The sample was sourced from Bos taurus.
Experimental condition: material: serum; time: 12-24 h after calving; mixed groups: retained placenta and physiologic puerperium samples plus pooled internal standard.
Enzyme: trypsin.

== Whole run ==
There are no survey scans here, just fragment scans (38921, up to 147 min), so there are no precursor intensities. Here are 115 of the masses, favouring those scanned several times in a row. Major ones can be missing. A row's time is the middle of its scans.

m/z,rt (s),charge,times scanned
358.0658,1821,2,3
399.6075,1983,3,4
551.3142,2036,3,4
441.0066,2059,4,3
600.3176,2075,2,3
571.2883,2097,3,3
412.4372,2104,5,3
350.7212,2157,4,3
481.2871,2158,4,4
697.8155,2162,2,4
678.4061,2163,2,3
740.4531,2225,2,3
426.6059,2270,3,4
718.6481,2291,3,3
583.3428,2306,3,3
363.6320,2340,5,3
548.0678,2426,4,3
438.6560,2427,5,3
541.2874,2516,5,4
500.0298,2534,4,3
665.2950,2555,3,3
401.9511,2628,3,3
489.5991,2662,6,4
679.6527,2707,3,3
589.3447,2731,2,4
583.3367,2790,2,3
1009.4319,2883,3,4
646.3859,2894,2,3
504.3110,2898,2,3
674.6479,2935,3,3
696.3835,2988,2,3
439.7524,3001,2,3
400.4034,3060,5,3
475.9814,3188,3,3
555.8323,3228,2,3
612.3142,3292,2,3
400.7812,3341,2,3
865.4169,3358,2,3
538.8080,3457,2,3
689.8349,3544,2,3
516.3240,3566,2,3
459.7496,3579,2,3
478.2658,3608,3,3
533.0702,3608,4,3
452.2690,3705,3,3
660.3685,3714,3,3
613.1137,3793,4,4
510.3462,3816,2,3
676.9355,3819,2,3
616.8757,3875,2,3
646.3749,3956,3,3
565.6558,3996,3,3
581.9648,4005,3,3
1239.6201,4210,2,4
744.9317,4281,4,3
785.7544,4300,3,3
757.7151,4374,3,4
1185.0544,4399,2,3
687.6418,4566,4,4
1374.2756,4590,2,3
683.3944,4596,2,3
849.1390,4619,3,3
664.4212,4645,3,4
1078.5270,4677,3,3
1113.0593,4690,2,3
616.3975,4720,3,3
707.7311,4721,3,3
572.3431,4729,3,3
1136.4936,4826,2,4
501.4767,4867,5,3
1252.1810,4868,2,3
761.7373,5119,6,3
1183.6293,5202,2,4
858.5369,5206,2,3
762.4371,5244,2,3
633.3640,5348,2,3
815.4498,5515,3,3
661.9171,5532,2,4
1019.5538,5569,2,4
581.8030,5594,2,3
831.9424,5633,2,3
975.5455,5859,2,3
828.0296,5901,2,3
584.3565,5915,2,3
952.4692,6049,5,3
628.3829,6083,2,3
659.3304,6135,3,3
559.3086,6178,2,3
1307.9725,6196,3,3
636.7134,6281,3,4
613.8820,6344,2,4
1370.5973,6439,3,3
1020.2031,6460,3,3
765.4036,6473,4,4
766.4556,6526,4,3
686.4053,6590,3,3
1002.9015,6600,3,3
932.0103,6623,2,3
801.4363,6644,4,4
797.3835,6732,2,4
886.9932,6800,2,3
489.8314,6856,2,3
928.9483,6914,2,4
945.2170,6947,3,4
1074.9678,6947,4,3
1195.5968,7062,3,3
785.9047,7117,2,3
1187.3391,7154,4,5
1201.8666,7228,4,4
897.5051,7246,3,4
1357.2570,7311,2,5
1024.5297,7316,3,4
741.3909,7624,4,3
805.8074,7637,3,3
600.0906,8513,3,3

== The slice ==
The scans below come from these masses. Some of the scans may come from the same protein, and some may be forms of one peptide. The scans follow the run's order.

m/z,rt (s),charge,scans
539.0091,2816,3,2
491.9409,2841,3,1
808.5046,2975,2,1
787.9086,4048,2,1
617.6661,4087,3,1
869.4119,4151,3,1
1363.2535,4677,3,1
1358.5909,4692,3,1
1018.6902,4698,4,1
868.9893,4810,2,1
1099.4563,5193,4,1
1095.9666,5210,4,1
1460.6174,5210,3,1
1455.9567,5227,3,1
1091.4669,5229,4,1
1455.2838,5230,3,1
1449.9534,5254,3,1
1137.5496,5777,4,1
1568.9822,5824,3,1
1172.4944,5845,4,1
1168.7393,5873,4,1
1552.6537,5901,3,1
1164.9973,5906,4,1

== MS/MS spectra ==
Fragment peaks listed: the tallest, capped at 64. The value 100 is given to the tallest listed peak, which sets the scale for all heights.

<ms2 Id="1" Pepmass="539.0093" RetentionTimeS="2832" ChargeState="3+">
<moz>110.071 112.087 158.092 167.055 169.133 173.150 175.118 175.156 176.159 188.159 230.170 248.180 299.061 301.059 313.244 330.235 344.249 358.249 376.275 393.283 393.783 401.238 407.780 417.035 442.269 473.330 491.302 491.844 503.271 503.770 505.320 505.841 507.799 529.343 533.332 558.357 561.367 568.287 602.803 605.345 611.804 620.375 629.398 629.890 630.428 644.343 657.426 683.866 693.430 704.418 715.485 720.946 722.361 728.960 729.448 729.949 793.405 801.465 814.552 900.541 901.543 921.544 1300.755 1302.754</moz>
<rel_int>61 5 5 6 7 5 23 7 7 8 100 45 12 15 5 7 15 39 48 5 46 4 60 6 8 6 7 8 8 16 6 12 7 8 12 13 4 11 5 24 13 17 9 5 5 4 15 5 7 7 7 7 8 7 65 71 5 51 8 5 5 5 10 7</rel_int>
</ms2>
Fragment annotation: y1 376.275, y2 491.302, y3 605.345, y4 704.418, y5 801.465, y5^2+ 401.238, y6 900.541, y7^2+ 629.398, b2 715.485, b2^2+ 358.249, b3 814.552, b3^2+ 407.780, b5^2+ 505.841, b7^2+ 620.375, a1 330.235, prec-NH3^3+ 533.332, whole tag 230.170, y6 isotope 901.543
Sequences that fit:
* [TMT6plex]-QK[TMT6plex]VPVNDK[TMT6plex], 0.99
Source protein: Haptoglobin (HP, Q2TBU0)

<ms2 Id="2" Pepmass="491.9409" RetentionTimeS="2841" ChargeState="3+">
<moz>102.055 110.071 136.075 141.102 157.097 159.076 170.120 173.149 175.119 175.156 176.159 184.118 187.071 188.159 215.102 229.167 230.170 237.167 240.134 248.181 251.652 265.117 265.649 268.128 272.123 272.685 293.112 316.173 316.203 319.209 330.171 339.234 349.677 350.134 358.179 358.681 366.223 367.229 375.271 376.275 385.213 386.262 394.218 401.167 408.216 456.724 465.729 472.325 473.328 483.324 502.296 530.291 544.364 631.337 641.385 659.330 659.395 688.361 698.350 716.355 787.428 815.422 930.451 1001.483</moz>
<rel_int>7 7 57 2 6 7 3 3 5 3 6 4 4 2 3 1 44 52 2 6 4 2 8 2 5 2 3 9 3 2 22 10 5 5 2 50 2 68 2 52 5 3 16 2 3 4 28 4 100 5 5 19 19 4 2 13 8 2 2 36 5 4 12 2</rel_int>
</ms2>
Fragment annotation: y1 376.275, y2 473.328, y2^2+ 237.167, y3 544.364, y3^2+ 272.685, y4 659.395, b1 367.229, b1^2+ 184.118, b2 530.291, b2^2+ 265.649, b3 659.330, b3^2+ 330.171, b4 716.355, b4^2+ 358.681, b5 815.422, b5^2+ 408.216, b6 930.451, b6^2+ 465.729, b7 1001.483, y4-H2O 641.385, b4-H2O 698.350, b4-H2O^2+ 349.677, b6-H2O^2+ 456.724, a1 339.234, a2 502.296, a3 631.337, a4 688.361, a5 787.428, GV internal 157.097, EG-CO internal 159.076, EG internal 187.071, VD internal 215.102, YE-CO internal 265.117, GVD internal 272.123, YE internal 293.112, YEG internal 350.134, EGVD internal 401.167, imm(E) 102.055, imm(H) 110.071, imm(Y) 136.075, whole tag 230.170
Sequences that fit:
* [TMT6plex]-HYEGVDAPK[TMT6plex], 0.99
Source protein: Haptoglobin (HP, Q2TBU0)

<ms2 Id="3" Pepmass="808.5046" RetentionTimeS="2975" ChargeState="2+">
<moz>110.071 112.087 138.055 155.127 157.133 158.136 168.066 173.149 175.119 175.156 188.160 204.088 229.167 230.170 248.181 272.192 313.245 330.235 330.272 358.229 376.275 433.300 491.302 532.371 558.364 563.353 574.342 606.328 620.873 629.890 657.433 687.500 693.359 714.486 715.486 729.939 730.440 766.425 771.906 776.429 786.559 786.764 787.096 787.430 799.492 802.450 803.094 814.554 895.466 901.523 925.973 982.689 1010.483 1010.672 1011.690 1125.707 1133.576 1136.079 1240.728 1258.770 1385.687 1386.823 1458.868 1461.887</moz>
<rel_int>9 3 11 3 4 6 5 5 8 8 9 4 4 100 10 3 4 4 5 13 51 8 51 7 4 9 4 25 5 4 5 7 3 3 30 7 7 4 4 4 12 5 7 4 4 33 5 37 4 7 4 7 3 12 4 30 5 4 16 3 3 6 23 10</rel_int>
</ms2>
Compared with scan 1, this peptide measures about 0.99 Da heavier. The peaks in common include that scan's b2, b3, y1 and y2. Shifted by that mass, divided by the ion's charge: that scan's b7^2+ to 620.873, y3 to 606.328, y5 to 802.450, y6 to 901.523, y7^2+ to 629.890.
Fragment annotation: y1 376.275, y2 491.302, y3 606.328, y5 802.450, y6 901.523, y7 1258.770, y7^2+ 629.890, b1 358.229, b2 715.486, b3 814.554, b5 1010.672, b6 1125.707, b6^2+ 563.353, b7 1240.728, b7^2+ 620.873, a1 330.235, a3 786.559, prec-H2O^2+ 799.492, whole tag 230.170
Sequences that fit:
* [TMT6plex]-QK[TMT6plex]VPVN[Deamidated]DK[TMT6plex], 0.99
Source protein: Haptoglobin (HP, Q2TBU0)

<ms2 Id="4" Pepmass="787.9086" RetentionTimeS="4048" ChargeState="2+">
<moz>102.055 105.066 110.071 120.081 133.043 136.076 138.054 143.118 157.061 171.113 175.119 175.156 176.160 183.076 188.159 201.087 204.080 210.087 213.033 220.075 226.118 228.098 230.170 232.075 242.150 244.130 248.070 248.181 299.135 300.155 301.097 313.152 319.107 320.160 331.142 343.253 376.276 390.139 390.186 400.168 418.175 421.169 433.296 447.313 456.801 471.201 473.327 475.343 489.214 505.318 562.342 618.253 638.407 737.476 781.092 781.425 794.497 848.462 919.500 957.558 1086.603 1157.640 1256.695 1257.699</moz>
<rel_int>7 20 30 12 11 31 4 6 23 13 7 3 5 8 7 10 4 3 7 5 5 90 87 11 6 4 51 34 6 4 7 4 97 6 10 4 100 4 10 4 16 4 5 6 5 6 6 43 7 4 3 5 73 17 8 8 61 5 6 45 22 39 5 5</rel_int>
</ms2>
Fragment annotation: y1 376.276, y2 475.343, y3 638.407, y4 737.476, y5 794.497, y6 957.558, y7 1086.603, y8 1157.640, b2 248.070, b3 319.107, b4 418.175, b5 489.214, b6 618.253, b3-H2O 301.097, b4-H2O 400.168, b5-H2O 471.201, a2 220.075, AV-CO internal 143.118, AV internal 171.113, AE-H2O internal 183.076, AE internal 201.087, C[Carbamidomethyl]A-CO internal 204.080, C[Carbamidomethyl]A internal 232.075, AVA internal 242.150, VAE internal 300.155, YGV internal 320.160, C[Carbamidomethyl]AV internal 331.142, AEYG internal 421.169, imm(E) 102.055, imm(C(cam)) 133.043, imm(Y) 136.076, whole tag 230.170
Sequences that fit:
* SC[Carbamidomethyl]AVAEYGVYVK[TMT6plex], 0.99
Source protein: Haptoglobin (HP, Q2TBU0)

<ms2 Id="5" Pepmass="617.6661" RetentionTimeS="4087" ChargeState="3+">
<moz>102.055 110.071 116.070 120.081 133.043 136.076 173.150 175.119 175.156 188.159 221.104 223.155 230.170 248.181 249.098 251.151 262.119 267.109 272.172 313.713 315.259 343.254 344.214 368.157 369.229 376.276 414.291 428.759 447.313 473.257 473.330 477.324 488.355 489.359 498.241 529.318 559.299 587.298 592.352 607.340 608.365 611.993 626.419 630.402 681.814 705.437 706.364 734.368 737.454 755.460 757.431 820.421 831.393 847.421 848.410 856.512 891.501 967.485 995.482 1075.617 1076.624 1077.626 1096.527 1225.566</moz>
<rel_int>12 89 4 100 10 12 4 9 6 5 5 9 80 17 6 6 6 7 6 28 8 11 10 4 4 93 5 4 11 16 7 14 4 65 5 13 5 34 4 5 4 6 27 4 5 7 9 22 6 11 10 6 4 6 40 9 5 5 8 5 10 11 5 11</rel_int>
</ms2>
Fragment annotation: y1 376.276, y2 489.359, y3 626.419, y3^2+ 313.713, y4 755.460, y5 856.512, y5^2+ 428.759, b1 344.214, b2 473.257, b3 587.298, b4 734.368, b5 848.410, b6 995.482, b7 1096.527, b8 1225.566, b9^2+ 681.814, y4-H2O 737.454, y4-H2O^2+ 369.229, a3 559.299, a5 820.421, a6 967.485, prec-NH3^3+ 611.993, HL-CO internal 223.155, EH-H2O internal 249.098, HL internal 251.151, NF internal 262.119, EH internal 267.109, TEH internal 368.157, imm(E) 102.055, imm(H) 110.071, imm(F) 120.081, whole tag 230.170
Sequences that fit:
* [TMT6plex]-NENFNFTEHLK[TMT6plex], 0.99
Source protein: Haptoglobin (HP, Q2TBU0)
Looks chimeric with: [TMT6plex]-LADLDTK[TMT6plex]/2 at m/z 617.38, with b2 414.291, y2 477.324, b3 529.318, y3 592.352, y4 705.437, b5 757.431, y6 891.501

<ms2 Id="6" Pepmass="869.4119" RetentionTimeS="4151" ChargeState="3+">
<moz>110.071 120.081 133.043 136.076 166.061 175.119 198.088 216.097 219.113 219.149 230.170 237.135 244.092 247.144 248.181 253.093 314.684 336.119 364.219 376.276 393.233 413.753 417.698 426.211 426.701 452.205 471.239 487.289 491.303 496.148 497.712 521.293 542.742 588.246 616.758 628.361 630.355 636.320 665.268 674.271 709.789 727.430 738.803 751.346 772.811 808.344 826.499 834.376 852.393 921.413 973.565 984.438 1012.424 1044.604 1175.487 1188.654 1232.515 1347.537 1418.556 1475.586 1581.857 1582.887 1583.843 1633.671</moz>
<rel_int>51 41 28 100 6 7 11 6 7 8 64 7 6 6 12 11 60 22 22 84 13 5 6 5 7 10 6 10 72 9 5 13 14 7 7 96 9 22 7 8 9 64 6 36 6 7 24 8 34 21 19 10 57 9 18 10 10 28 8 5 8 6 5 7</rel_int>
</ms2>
Fragment annotation: y1 376.276, y2 491.303, y3 628.361, y3^2+ 314.684, y4 727.430, y4^2+ 364.219, y5 826.499, y5^2+ 413.753, y6 973.565, y6^2+ 487.289, y7 1044.604, y9 1188.654, y10^2+ 630.355, b1 393.233, b2 521.293, b3 636.320, b4 751.346, b5 852.393, b6 1012.424, b7 1175.487, b8 1232.515, b9 1347.537, b11 1475.586, b13 1633.671, b5-H2O 834.376, AGS-H2O internal 198.088, AGS internal 216.097, AF internal 219.113, FV-CO internal 219.149, VH internal 237.135, QD internal 244.092, FV internal 247.144, HD internal 253.093, YGD internal 336.119, C[Carbamidomethyl]YGD internal 496.148, imm(H) 110.071, imm(F) 120.081, imm(C(cam)) 133.043, imm(Y) 136.076, whole tag 230.170
Sequences that fit:
* [TMT6plex]-YQDDTC[Carbamidomethyl]YGDAGSAFVVHDK[TMT6plex], 0.99
Source protein: Haptoglobin (HP, Q2TBU0)

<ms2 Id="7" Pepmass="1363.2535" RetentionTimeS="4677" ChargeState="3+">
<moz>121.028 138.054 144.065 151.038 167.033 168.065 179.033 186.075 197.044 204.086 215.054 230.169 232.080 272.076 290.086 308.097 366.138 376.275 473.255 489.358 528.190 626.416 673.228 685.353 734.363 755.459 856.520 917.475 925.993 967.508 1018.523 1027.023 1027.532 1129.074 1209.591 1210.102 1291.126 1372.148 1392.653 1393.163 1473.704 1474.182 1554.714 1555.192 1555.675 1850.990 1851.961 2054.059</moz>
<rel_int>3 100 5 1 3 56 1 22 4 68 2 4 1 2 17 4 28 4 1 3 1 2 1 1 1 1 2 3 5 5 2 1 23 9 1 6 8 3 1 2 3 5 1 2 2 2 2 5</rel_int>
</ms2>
Fragment annotation: y1 376.275, y2 489.358, y3 626.416, y4 755.459, b2 473.255, b4 734.363, ox HexNAc fragment 138.054, ox HexNAc fragment 144.065, ox HexNAc-2H2O 168.065, ox HexNAc-H2O 186.075, ox HexNAc 204.086, ox NeuGc-H2O 290.086, ox NeuGc 308.097, ox HexHexNAc 366.138, ox Hex2HexNAc 528.190, Y1^3+ 685.353, Y0^2+ 925.993, Y1^2+ 1027.532, Y2^2+ 1129.074, Y3^2+ 1210.102, Y4^2+ 1291.126, Y5^2+ 1372.148, Y0 1850.990, Y1 2054.059, whole tag 230.169
Sequences that fit:
* [TMT6plex]-NENFN[Glycan:HexNAc4Hex5NeuGc2]FTEHLK[TMT6plex], 0.90
Source protein: Haptoglobin (HP, Q2TBU0)

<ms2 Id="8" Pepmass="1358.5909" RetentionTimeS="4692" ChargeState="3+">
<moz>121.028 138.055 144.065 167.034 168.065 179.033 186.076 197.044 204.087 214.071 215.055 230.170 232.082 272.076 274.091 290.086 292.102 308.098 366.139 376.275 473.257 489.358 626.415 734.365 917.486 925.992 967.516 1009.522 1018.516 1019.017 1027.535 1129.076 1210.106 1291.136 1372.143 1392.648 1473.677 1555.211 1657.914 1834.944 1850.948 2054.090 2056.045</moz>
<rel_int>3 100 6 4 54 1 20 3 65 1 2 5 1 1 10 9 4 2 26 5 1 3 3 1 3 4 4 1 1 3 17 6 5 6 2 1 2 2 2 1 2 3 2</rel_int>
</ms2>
Fragment annotation: y1 376.275, y2 489.358, y3 626.415, b2 473.257, b4 734.365, ox HexNAc fragment 138.055, ox HexNAc fragment 144.065, ox HexNAc-2H2O 168.065, ox HexNAc-H2O 186.076, ox HexNAc 204.087, ox NeuAc-H2O 274.091, ox NeuGc-H2O 290.086, ox NeuAc 292.102, ox NeuGc 308.098, ox HexHexNAc 366.139, Y0^2+ 925.992, Y1^2+ 1027.535, Y2^2+ 1129.076, Y3^2+ 1210.106, Y4^2+ 1291.136, Y5^2+ 1372.143, whole tag 230.170
Sequences that fit:
* [TMT6plex]-NENFN[Glycan:HexNAc4Hex5NeuAc1NeuGc1]FTEHLK[TMT6plex] via the M+2 peak, 0.90
Source protein: Haptoglobin (HP, Q2TBU0)

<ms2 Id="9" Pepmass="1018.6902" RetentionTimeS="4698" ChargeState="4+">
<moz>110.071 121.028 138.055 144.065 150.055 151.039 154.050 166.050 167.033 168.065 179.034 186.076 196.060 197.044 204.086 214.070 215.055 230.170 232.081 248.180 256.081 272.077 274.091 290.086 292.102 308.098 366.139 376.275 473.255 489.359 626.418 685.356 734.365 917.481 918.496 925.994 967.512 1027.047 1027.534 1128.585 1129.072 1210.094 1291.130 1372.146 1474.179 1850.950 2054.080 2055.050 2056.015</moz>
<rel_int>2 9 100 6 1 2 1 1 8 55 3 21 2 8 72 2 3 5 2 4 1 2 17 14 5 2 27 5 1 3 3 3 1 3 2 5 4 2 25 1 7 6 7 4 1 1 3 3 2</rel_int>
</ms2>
Fragment annotation: y1 376.275, y2 489.359, y3 626.418, b2 473.255, b4 734.365, ox HexNAc fragment 138.055, ox HexNAc fragment 144.065, ox HexNAc-2H2O 168.065, ox HexNAc-H2O 186.076, ox HexNAc 204.086, ox NeuAc-H2O 274.091, ox NeuGc-H2O 290.086, ox NeuAc 292.102, ox NeuGc 308.098, ox HexHexNAc 366.139, Y1^3+ 685.356, Y0^2+ 925.994, Y1^2+ 1027.534, Y2^2+ 1129.072, Y3^2+ 1210.094, Y4^2+ 1291.130, Y5^2+ 1372.146, imm(H) 110.071, whole tag 230.170
Sequences that fit:
* [TMT6plex]-NENFN[Glycan:HexNAc4Hex5NeuAc1NeuGc1]FTEHLK[TMT6plex], 0.90
Source protein: Haptoglobin (HP, Q2TBU0)

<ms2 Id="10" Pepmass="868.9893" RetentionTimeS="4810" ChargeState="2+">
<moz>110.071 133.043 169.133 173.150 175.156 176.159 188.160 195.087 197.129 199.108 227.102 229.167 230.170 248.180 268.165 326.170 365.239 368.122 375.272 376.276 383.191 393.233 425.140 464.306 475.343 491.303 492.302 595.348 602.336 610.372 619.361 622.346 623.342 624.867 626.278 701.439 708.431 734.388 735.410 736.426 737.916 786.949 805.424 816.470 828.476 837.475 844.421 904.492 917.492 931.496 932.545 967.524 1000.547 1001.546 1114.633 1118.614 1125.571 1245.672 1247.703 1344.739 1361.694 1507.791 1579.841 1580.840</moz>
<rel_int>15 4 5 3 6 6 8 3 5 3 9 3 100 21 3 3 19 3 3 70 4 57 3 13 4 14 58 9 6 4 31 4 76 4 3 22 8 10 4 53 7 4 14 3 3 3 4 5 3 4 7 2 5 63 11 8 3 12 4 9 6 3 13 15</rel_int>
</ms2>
Fragment annotation: y1 376.276, y2 491.303, y3 619.361, y4 734.388, y5 805.424, y6 904.492, y7 1001.546, y8 1114.633, y9 1245.672, y10 1344.739, b1 393.233, b2 492.302, b3 623.342, b4 736.426, b6 932.545, b8 1118.614, b10 1361.694, y3-NH3 602.336, a1 365.239, a2 464.306, a3 595.348, a4 708.431, PV-CO internal 169.133, PV internal 197.129, PVA internal 268.165, PVAD internal 383.191, PVADQD internal 626.278, whole tag 230.170
Sequences that fit:
* [TMT6plex]-YVMLPVADQDK[TMT6plex], 0.99
Source protein: Haptoglobin (HP, Q2TBU0)

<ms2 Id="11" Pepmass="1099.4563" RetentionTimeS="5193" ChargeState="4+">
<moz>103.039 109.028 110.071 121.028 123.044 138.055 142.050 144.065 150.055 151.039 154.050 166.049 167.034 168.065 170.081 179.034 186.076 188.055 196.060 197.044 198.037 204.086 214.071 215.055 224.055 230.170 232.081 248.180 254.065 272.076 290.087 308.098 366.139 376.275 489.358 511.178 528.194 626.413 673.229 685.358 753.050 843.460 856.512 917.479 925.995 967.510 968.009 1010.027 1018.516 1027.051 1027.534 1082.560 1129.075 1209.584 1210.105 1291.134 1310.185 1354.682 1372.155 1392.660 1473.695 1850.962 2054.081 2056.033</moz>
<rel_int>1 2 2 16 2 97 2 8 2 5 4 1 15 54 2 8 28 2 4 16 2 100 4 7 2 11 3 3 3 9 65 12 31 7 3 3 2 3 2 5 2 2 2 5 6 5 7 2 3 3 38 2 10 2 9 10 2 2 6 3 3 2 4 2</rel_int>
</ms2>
Fragment annotation: y1 376.275, y2 489.358, y3 626.413, y5 856.512, ox HexNAc fragment 138.055, ox HexNAc fragment 144.065, ox HexNAc-2H2O 168.065, ox HexNAc-H2O 186.076, ox HexNAc 204.086, ox NeuGc-H2O 290.087, ox NeuGc 308.098, ox HexHexNAc 366.139, ox Hex2HexNAc 528.194, Y1^3+ 685.358, Y2^3+ 753.050, Y0^2+ 925.995, Y1^2+ 1027.534, Y2^2+ 1129.075, Y3^2+ 1210.105, Y4^2+ 1291.134, Y5^2+ 1372.155, Y0 1850.962, Y1 2054.081, imm(H) 110.071, whole tag 230.170
Sequences that fit:
* [TMT6plex]-NENFNFTEHLK[TMT6plex] plus an N-glycan near 2544 Da; its composition is open, 0.90
Source protein: Haptoglobin (HP, Q2TBU0)

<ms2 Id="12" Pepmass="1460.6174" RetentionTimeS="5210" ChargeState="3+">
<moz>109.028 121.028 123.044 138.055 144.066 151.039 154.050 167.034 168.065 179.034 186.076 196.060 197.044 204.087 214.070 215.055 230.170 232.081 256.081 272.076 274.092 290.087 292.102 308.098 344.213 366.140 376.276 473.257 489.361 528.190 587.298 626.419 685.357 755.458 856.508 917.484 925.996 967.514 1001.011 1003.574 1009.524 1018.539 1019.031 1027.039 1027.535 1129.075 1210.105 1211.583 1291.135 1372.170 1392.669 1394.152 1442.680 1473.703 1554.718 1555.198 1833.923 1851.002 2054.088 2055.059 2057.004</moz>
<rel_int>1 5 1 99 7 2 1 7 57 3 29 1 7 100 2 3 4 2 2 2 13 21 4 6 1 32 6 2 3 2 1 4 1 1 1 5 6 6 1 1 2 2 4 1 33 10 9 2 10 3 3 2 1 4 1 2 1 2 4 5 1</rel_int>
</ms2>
Fragment annotation: y1 376.276, y2 489.361, y3 626.419, y4 755.458, y5 856.508, y6 1003.574, b1 344.213, b2 473.257, b3 587.298, ox HexNAc fragment 138.055, ox HexNAc fragment 144.066, ox HexNAc-2H2O 168.065, ox HexNAc-H2O 186.076, ox HexNAc 204.087, ox NeuAc-H2O 274.092, ox NeuGc-H2O 290.087, ox NeuAc 292.102, ox NeuGc 308.098, ox HexHexNAc 366.140, ox Hex2HexNAc 528.190, Y1^3+ 685.357, Y0^2+ 925.996, Y1^2+ 1027.535, Y2^2+ 1129.075, Y3^2+ 1210.105, Y4^2+ 1291.135, whole tag 230.170
Sequences that fit:
* [TMT6plex]-NENFN[Glycan:HexNAc4Hex5NeuAc1NeuGc2]FTEHLK[TMT6plex] via the M+1 peak, 0.90
Source protein: Haptoglobin (HP, Q2TBU0)

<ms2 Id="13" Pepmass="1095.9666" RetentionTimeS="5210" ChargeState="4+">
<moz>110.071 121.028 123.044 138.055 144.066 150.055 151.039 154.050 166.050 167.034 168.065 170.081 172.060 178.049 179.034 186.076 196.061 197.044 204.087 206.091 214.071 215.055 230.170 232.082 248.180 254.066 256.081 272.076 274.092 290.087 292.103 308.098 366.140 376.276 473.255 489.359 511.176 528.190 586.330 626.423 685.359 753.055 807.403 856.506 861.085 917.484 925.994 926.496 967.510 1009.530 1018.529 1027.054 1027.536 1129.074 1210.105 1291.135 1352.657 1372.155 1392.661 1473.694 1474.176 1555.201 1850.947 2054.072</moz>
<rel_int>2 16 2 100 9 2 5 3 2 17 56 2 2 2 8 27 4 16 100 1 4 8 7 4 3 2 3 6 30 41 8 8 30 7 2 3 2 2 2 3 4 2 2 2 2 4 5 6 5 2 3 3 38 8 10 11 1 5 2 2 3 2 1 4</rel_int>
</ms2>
Fragment annotation: y1 376.276, y2 489.359, y3 626.423, y5 856.506, b2 473.255, ox HexNAc fragment 138.055, ox HexNAc fragment 144.066, ox HexNAc-2H2O 168.065, ox HexNAc-H2O 186.076, ox HexNAc 204.087, ox NeuAc-H2O 274.092, ox NeuGc-H2O 290.087, ox NeuAc 292.103, ox NeuGc 308.098, ox HexHexNAc 366.140, ox Hex2HexNAc 528.190, Y1^3+ 685.359, Y2^3+ 753.055, Y4^3+ 861.085, Y0^2+ 925.994, Y1^2+ 1027.536, Y2^2+ 1129.074, Y3^2+ 1210.105, Y4^2+ 1291.135, Y5^2+ 1372.155, Y1 2054.072, imm(H) 110.071, whole tag 230.170, Y0^2+ isotope 926.496
Sequences that fit:
* [TMT6plex]-NENFN[Glycan:HexNAc4Hex5NeuAc1NeuGc2]FTEHLK[TMT6plex] via the M+2 peak, 0.90
Source protein: Haptoglobin (HP, Q2TBU0)

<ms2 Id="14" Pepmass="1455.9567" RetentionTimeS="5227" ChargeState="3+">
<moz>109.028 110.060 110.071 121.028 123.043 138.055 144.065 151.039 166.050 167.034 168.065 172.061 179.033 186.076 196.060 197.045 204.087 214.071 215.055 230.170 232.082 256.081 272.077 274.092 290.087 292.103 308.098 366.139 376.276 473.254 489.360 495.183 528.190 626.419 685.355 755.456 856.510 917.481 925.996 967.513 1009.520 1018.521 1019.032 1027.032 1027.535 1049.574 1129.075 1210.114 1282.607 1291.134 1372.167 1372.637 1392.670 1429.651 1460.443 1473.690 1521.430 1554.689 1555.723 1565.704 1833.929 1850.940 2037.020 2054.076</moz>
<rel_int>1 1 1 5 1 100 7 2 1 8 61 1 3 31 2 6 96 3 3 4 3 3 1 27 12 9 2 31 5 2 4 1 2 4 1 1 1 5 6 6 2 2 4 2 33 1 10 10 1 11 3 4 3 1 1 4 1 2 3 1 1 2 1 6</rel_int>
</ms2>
Fragment annotation: y1 376.276, y2 489.360, y3 626.419, y4 755.456, y5 856.510, b2 473.254, ox HexNAc fragment 138.055, ox HexNAc fragment 144.065, ox HexNAc-2H2O 168.065, ox HexNAc-H2O 186.076, ox HexNAc 204.087, ox HexHexNAc 366.139, ox Hex2HexNAc 528.190, Y1^3+ 685.355, Y0^2+ 925.996, Y1^2+ 1027.535, Y2^2+ 1129.075, Y4^2+ 1291.134, Y1 2054.076, imm(H) 110.071, whole tag 230.170
Sequences that fit:
* [TMT6plex]-NENFNFTEHLK[TMT6plex] plus an N-glycan near 2515 Da; its composition is open, 0.90
Source protein: Haptoglobin (HP, Q2TBU0)

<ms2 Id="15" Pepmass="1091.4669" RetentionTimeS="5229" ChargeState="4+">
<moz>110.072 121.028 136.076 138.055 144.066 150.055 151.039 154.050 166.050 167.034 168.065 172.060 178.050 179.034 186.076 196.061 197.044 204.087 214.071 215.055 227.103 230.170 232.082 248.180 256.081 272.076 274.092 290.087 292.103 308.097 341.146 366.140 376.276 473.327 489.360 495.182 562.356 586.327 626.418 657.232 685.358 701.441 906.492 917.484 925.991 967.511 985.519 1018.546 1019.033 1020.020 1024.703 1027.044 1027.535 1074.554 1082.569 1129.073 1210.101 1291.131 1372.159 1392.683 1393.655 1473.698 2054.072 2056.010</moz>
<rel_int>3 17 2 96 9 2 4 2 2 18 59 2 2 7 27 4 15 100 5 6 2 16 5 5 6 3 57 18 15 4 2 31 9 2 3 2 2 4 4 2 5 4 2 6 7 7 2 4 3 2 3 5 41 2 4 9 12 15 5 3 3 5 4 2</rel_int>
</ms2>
Fragment annotation: y1 376.276, y2 489.360, y3 626.418, ox HexNAc fragment 138.055, ox HexNAc fragment 144.066, ox HexNAc-2H2O 168.065, ox HexNAc-H2O 186.076, ox HexNAc 204.087, ox NeuAc-H2O 274.092, ox NeuGc-H2O 290.087, ox NeuAc 292.103, ox NeuGc 308.097, ox HexHexNAc 366.140, ox HexHexNAcNeuAc 657.232, Y1^3+ 685.358, Y0^2+ 925.991, Y1^2+ 1027.535, Y2^2+ 1129.073, Y3^2+ 1210.101, Y4^2+ 1291.131, Y5^2+ 1372.159, Y1 2054.072, imm(H) 110.072, whole tag 230.170
Sequences that fit:
* [TMT6plex]-NENFN[Glycan:HexNAc4Hex5NeuAc2NeuGc1]FTEHLK[TMT6plex], 0.90
Source protein: Haptoglobin (HP, Q2TBU0)

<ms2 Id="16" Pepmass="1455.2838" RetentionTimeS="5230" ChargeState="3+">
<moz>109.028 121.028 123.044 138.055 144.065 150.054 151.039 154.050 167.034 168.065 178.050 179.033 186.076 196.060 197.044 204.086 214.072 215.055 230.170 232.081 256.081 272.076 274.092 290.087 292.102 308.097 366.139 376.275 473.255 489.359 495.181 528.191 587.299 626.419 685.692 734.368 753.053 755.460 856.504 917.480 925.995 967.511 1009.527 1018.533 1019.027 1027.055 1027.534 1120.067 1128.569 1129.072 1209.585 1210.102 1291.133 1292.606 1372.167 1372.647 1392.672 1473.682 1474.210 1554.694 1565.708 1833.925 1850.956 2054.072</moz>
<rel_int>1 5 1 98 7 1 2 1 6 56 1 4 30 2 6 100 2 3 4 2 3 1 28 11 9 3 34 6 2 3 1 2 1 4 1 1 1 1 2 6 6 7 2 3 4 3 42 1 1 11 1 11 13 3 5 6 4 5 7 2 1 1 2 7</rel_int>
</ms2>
Fragment annotation: y1 376.275, y2 489.359, y3 626.419, y4 755.460, y5 856.504, b2 473.255, b3 587.299, b4 734.368, ox HexNAc fragment 138.055, ox HexNAc fragment 144.065, ox HexNAc-2H2O 168.065, ox HexNAc-H2O 186.076, ox HexNAc 204.086, ox NeuAc-H2O 274.092, ox NeuGc-H2O 290.087, ox NeuAc 292.102, ox NeuGc 308.097, ox HexHexNAc 366.139, ox Hex2HexNAc 528.191, Y2^3+ 753.053, Y0^2+ 925.995, Y1^2+ 1027.534, Y2^2+ 1129.072, Y3^2+ 1210.102, Y4^2+ 1291.133, Y1 2054.072, whole tag 230.170
Sequences that fit:
* [TMT6plex]-NENFN[Glycan:HexNAc4Hex5NeuAc2NeuGc1]FTEHLK[TMT6plex] via the M+1 peak, 0.90
Source protein: Haptoglobin (HP, Q2TBU0)

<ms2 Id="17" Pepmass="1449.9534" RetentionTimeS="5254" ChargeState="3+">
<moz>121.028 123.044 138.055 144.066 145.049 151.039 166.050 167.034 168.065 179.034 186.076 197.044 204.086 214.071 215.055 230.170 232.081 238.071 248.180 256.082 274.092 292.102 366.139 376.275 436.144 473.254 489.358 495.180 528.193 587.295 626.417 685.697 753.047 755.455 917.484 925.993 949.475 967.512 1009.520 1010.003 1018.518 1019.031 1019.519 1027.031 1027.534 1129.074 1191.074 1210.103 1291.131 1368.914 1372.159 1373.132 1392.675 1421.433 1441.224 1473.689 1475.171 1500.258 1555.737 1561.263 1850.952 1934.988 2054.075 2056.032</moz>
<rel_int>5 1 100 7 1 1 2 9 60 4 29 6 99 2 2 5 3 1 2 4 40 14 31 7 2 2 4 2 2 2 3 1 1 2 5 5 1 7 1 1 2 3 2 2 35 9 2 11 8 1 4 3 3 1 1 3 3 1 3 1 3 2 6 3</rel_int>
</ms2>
Fragment annotation: y1 376.275, y2 489.358, y3 626.417, y4 755.455, b2 473.254, b3 587.295, ox HexNAc fragment 138.055, ox HexNAc fragment 144.066, ox HexNAc-2H2O 168.065, ox HexNAc-H2O 186.076, ox HexNAc 204.086, ox NeuAc-H2O 274.092, ox NeuAc 292.102, ox HexHexNAc 366.139, ox Hex2HexNAc 528.193, Y2^3+ 753.047, Y0^2+ 925.993, Y1^2+ 1027.534, Y2^2+ 1129.074, Y3^2+ 1210.103, Y4^2+ 1291.131, Y5^2+ 1372.159, Y0 1850.952, Y1 2054.075, whole tag 230.170
Sequences that fit:
* [TMT6plex]-NENFN[Glycan:HexNAc4Hex5NeuAc3]FTEHLK[TMT6plex] via the M+1 peak, 0.90
Source protein: Haptoglobin (HP, Q2TBU0)

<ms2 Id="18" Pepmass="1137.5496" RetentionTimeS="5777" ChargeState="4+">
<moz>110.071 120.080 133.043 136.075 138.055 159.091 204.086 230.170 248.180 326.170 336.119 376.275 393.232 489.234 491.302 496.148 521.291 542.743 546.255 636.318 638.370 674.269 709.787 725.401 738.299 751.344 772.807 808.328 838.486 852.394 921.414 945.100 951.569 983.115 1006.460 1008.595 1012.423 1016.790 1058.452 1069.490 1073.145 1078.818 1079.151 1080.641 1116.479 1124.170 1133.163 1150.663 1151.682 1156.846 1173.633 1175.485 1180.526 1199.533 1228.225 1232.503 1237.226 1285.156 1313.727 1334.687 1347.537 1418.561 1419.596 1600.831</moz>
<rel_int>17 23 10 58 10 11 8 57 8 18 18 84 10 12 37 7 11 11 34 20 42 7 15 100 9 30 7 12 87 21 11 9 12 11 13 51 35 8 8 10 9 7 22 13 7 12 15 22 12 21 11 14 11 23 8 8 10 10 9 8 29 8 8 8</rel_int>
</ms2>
Compared with scan 6, this peptide measures about 1940.96 Da heavier. Recurring here: that scan's b4, b5, b6, b7, b8, b9, y1 and y2. Shifted by that mass, divided by the ion's charge: scan 6's y3^2+ to 1285.156 (y18^2+ here), y4^2+ to 1334.687 (y19^2+ here).
Fragment annotation: y1 376.275, y2 491.302, y3 638.370, y4 725.401, y5 838.486, y6 951.569, y7 1008.595, y9 1150.663, y10 1313.727, y18^2+ 1285.156, y19^2+ 1334.687, b1 393.232, b2 521.291, b3 636.318, b4 751.344, b5 852.394, b6 1012.423, b7 1175.485, b8 1232.503, b9 1347.537, b10 1418.561, b22^3+ 983.115, b23^3+ 1016.790, b24^3+ 1078.818, b25^3+ 1133.163, b26^3+ 1156.846, b27^3+ 1180.526, b28^3+ 1199.533, b29^3+ 1237.226, YGD internal 336.119, C[Carbamidomethyl]YGD internal 496.148, imm(H) 110.071, imm(F) 120.080, imm(C(cam)) 133.043, imm(Y) 136.075, imm(W) 159.091, whole tag 230.170, b24^3+ isotope 1079.151
Sequences that fit:
* [TMT6plex]-YQDDTC[Carbamidomethyl]YGDAGSAFVVHDK[TMT6plex]EDDTWYAAGILSFDK[TMT6plex], 0.99
Source protein: Haptoglobin (HP, Q2TBU0)

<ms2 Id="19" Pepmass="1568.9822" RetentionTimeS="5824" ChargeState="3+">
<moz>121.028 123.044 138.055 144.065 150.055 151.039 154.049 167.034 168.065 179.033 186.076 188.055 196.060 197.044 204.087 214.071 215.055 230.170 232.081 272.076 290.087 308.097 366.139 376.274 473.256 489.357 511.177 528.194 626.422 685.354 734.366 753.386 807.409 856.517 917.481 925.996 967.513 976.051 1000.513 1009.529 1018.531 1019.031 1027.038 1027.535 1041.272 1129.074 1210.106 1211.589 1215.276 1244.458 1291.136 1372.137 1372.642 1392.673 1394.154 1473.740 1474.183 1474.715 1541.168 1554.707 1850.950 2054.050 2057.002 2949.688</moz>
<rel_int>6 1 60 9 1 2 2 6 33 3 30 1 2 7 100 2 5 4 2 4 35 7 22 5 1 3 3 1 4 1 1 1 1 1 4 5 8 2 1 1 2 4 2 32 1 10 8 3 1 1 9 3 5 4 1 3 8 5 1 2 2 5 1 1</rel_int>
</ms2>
Fragment annotation: y1 376.274, y2 489.357, y3 626.422, y5 856.517, b2 473.256, b4 734.366, ox HexNAc fragment 138.055, ox HexNAc fragment 144.065, ox HexNAc-2H2O 168.065, ox HexNAc-H2O 186.076, ox HexNAc 204.087, ox NeuGc-H2O 290.087, ox NeuGc 308.097, ox HexHexNAc 366.139, ox Hex2HexNAc 528.194, Y1^3+ 685.354, Y0^2+ 925.996, Y1^2+ 1027.535, Y2^2+ 1129.074, Y3^2+ 1210.106, Y4^2+ 1291.136, Y5^2+ 1372.137, Y0 1850.950, Y1 2054.050, whole tag 230.170, Y5^2+ isotope 1372.642
Sequences that fit:
* [TMT6plex]-NENFNFTEHLK[TMT6plex] plus an N-glycan near 2852 Da; its composition is open, taking the precursor as the M+2 isotope peak, 0.90
Source protein: Haptoglobin (HP, Q2TBU0)

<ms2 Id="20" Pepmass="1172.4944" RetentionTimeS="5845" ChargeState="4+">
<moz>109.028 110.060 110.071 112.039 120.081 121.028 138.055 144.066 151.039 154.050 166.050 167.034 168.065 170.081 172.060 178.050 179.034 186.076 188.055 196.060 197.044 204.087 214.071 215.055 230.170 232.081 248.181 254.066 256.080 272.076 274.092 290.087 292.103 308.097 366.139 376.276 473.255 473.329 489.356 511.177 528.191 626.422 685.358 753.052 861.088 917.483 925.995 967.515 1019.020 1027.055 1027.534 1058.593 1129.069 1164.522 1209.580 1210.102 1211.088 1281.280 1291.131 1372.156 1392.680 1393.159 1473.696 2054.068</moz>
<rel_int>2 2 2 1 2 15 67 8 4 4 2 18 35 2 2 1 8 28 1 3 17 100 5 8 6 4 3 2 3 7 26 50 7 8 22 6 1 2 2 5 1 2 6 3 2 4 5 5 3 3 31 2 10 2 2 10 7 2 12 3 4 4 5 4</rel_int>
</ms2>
Fragment annotation: y1 376.276, y2 489.356, y3 626.422, b2 473.255, ox HexNAc fragment 138.055, ox HexNAc fragment 144.066, ox HexNAc-2H2O 168.065, ox HexNAc-H2O 186.076, ox HexNAc 204.087, ox NeuAc-H2O 274.092, ox NeuGc-H2O 290.087, ox NeuAc 292.103, ox NeuGc 308.097, ox HexHexNAc 366.139, ox Hex2HexNAc 528.191, Y1^3+ 685.358, Y2^3+ 753.052, Y4^3+ 861.088, Y0^2+ 925.995, Y1^2+ 1027.534, Y2^2+ 1129.069, Y3^2+ 1210.102, Y4^2+ 1291.131, Y5^2+ 1372.156, Y1 2054.068, imm(H) 110.071, imm(F) 120.081, whole tag 230.170
Sequences that fit:
* [TMT6plex]-NENFN[Glycan:HexNAc4Hex7NeuAc2NeuGc1]FTEHLK[TMT6plex], 0.90
Source protein: Haptoglobin (HP, Q2TBU0)

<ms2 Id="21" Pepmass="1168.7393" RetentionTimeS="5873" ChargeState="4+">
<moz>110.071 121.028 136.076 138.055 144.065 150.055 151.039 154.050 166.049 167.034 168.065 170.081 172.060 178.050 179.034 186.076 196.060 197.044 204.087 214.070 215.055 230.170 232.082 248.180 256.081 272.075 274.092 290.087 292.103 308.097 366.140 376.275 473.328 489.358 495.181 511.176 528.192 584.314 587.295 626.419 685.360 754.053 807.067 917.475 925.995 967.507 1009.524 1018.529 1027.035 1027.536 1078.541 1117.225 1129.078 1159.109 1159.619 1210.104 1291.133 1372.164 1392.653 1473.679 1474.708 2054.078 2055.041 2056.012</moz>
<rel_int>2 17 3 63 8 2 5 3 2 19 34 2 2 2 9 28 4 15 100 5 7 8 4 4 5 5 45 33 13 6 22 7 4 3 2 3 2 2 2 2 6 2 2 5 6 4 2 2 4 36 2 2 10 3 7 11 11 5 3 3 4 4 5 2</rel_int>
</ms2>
Fragment annotation: y1 376.275, y2 489.358, y3 626.419, b3 587.295, ox HexNAc fragment 138.055, ox HexNAc fragment 144.065, ox HexNAc-2H2O 168.065, ox HexNAc-H2O 186.076, ox HexNAc 204.087, ox NeuAc-H2O 274.092, ox NeuAc 292.103, ox HexHexNAc 366.140, ox Hex2HexNAc 528.192, Y1^3+ 685.360, Y3^3+ 807.067, Y0^2+ 925.995, Y1^2+ 1027.536, Y2^2+ 1129.078, Y3^2+ 1210.104, Y4^2+ 1291.133, Y5^2+ 1372.164, Y1 2054.078, imm(H) 110.071, whole tag 230.170
Sequences that fit:
* [TMT6plex]-NENFNFTEHLK[TMT6plex] plus an N-glycan near 2821 Da; its composition is open, 0.90
Source protein: Haptoglobin (HP, Q2TBU0)

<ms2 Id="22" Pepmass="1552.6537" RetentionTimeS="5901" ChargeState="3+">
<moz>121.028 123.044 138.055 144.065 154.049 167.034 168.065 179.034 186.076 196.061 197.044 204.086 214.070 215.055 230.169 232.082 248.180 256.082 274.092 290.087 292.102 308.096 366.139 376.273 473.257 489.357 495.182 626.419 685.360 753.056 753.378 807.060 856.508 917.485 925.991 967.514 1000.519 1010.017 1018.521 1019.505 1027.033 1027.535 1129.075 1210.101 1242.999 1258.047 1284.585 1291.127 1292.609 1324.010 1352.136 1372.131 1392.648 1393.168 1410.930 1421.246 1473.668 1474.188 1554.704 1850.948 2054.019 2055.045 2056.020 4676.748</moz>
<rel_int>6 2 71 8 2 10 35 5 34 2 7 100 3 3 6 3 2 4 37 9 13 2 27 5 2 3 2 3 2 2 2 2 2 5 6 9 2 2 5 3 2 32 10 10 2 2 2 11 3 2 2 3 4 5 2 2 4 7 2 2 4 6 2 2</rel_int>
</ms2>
Fragment annotation: y1 376.273, y2 489.357, y3 626.419, y5 856.508, b2 473.257, ox HexNAc fragment 138.055, ox HexNAc fragment 144.065, ox HexNAc-2H2O 168.065, ox HexNAc-H2O 186.076, ox HexNAc 204.086, ox NeuGc-H2O 290.087, ox NeuGc 308.096, ox HexHexNAc 366.139, Y1^3+ 685.360, Y2^3+ 753.056, Y3^3+ 807.060, Y0^2+ 925.991, Y1^2+ 1027.535, Y2^2+ 1129.075, Y3^2+ 1210.101, Y4^2+ 1291.127, Y5^2+ 1372.131, Y0 1850.948, Y1 2054.019, whole tag 230.169
Sequences that fit:
* [TMT6plex]-NENFNFTEHLK[TMT6plex] with an N-glycan of about 2805 Da, composition not settled, 0.90
Source protein: Haptoglobin (HP, Q2TBU0)

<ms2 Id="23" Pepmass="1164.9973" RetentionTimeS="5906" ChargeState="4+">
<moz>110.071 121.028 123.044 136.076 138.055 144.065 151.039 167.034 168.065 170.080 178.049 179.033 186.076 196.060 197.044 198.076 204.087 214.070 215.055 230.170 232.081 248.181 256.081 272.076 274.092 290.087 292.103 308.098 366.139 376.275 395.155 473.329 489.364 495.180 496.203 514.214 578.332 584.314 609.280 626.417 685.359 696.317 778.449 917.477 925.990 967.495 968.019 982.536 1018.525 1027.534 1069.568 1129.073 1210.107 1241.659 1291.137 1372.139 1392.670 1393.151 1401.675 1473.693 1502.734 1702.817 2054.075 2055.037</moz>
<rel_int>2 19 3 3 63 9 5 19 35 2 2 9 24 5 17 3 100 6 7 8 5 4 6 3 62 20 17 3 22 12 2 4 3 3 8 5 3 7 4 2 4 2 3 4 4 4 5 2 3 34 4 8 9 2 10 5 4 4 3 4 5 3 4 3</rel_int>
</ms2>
Fragment annotation: y1 376.275, y2 489.364, y3 626.417, ox HexNAc fragment 138.055, ox HexNAc fragment 144.065, ox HexNAc-2H2O 168.065, ox HexNAc-H2O 186.076, ox HexNAc 204.087, ox NeuAc-H2O 274.092, ox NeuAc 292.103, ox HexHexNAc 366.139, Y1^3+ 685.359, Y0^2+ 925.990, Y1^2+ 1027.534, Y2^2+ 1129.073, Y3^2+ 1210.107, Y4^2+ 1291.137, Y5^2+ 1372.139, Y1 2054.075, imm(H) 110.071, whole tag 230.170
Sequences that fit:
* [TMT6plex]-NENFNFTEHLK[TMT6plex], glycosylated (about 2806 Da of glycan, composition uncertain), 0.90
Source protein: Haptoglobin (HP, Q2TBU0)

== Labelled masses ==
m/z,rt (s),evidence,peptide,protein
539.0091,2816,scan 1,[TMT6plex]-QK[TMT6plex]VPVNDK[TMT6plex],HP
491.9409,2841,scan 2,[TMT6plex]-HYEGVDAPK[TMT6plex],HP
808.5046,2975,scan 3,[TMT6plex]-QK[TMT6plex]VPVN[Deamidated]DK[TMT6plex],HP
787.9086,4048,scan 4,SC[Carbamidomethyl]AVAEYGVYVK[TMT6plex],HP
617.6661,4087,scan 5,[TMT6plex]-NENFNFTEHLK[TMT6plex],HP
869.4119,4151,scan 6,[TMT6plex]-YQDDTC[Carbamidomethyl]YGDAGSAFVVHDK[TMT6plex],HP
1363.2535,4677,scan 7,[TMT6plex]-NENFN[Glycan:HexNAc4Hex5NeuGc2]FTEHLK[TMT6plex],HP
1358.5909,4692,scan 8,[TMT6plex]-NENFN[Glycan:HexNAc4Hex5NeuAc1NeuGc1]FTEHLK[TMT6plex] via the M+2 peak,HP
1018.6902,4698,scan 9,[TMT6plex]-NENFN[Glycan:HexNAc4Hex5NeuAc1NeuGc1]FTEHLK[TMT6plex],HP
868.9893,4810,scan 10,[TMT6plex]-YVMLPVADQDK[TMT6plex],HP
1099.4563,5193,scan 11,[TMT6plex]-NENFNFTEHLK[TMT6plex] carrying about 2544 Da of N-glycan of unsettled composition,HP
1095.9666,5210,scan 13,[TMT6plex]-NENFN[Glycan:HexNAc4Hex5NeuAc1NeuGc2]FTEHLK[TMT6plex] via the M+2 peak,HP
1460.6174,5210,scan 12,[TMT6plex]-NENFN[Glycan:HexNAc4Hex5NeuAc1NeuGc2]FTEHLK[TMT6plex] via the M+1 peak,HP
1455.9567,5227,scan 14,[TMT6plex]-NENFNFTEHLK[TMT6plex] carrying about 2515 Da of N-glycan of unsettled composition,HP
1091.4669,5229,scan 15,[TMT6plex]-NENFN[Glycan:HexNAc4Hex5NeuAc2NeuGc1]FTEHLK[TMT6plex],HP
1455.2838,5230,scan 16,[TMT6plex]-NENFN[Glycan:HexNAc4Hex5NeuAc2NeuGc1]FTEHLK[TMT6plex] via the M+1 peak,HP
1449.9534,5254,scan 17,[TMT6plex]-NENFN[Glycan:HexNAc4Hex5NeuAc3]FTEHLK[TMT6plex] via the M+1 peak,HP
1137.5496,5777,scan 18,[TMT6plex]-YQDDTC[Carbamidomethyl]YGDAGSAFVVHDK[TMT6plex]EDDTWYAAGILSFDK[TMT6plex],HP
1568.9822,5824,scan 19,"[TMT6plex]-NENFNFTEHLK[TMT6plex] with an N-glycan of about 2852 Da, composition not settled, taking the precursor as the M+2 isotope peak",HP
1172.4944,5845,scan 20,[TMT6plex]-NENFN[Glycan:HexNAc4Hex7NeuAc2NeuGc1]FTEHLK[TMT6plex],HP
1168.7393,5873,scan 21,[TMT6plex]-NENFNFTEHLK[TMT6plex] plus an N-glycan near 2821 Da; its composition is open,HP
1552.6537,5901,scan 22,"[TMT6plex]-NENFNFTEHLK[TMT6plex], glycosylated (about 2805 Da of glycan, composition uncertain)",HP
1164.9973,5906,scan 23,"[TMT6plex]-NENFNFTEHLK[TMT6plex], glycosylated (about 2806 Da of glycan, composition uncertain)",HP

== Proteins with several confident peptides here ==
- Scans 1, 2, 3, 4, 5, 6, 7, 8, 9, 10, 11, 12, 13, 14, 15, 16, 17, 18, 19, 20, 21, 22 and 23: 7 peptides of Haptoglobin (HP, Q2TBU0). These scans cover residues 249-256, 282-303, 307-315 and 341-386 of its 401 residues.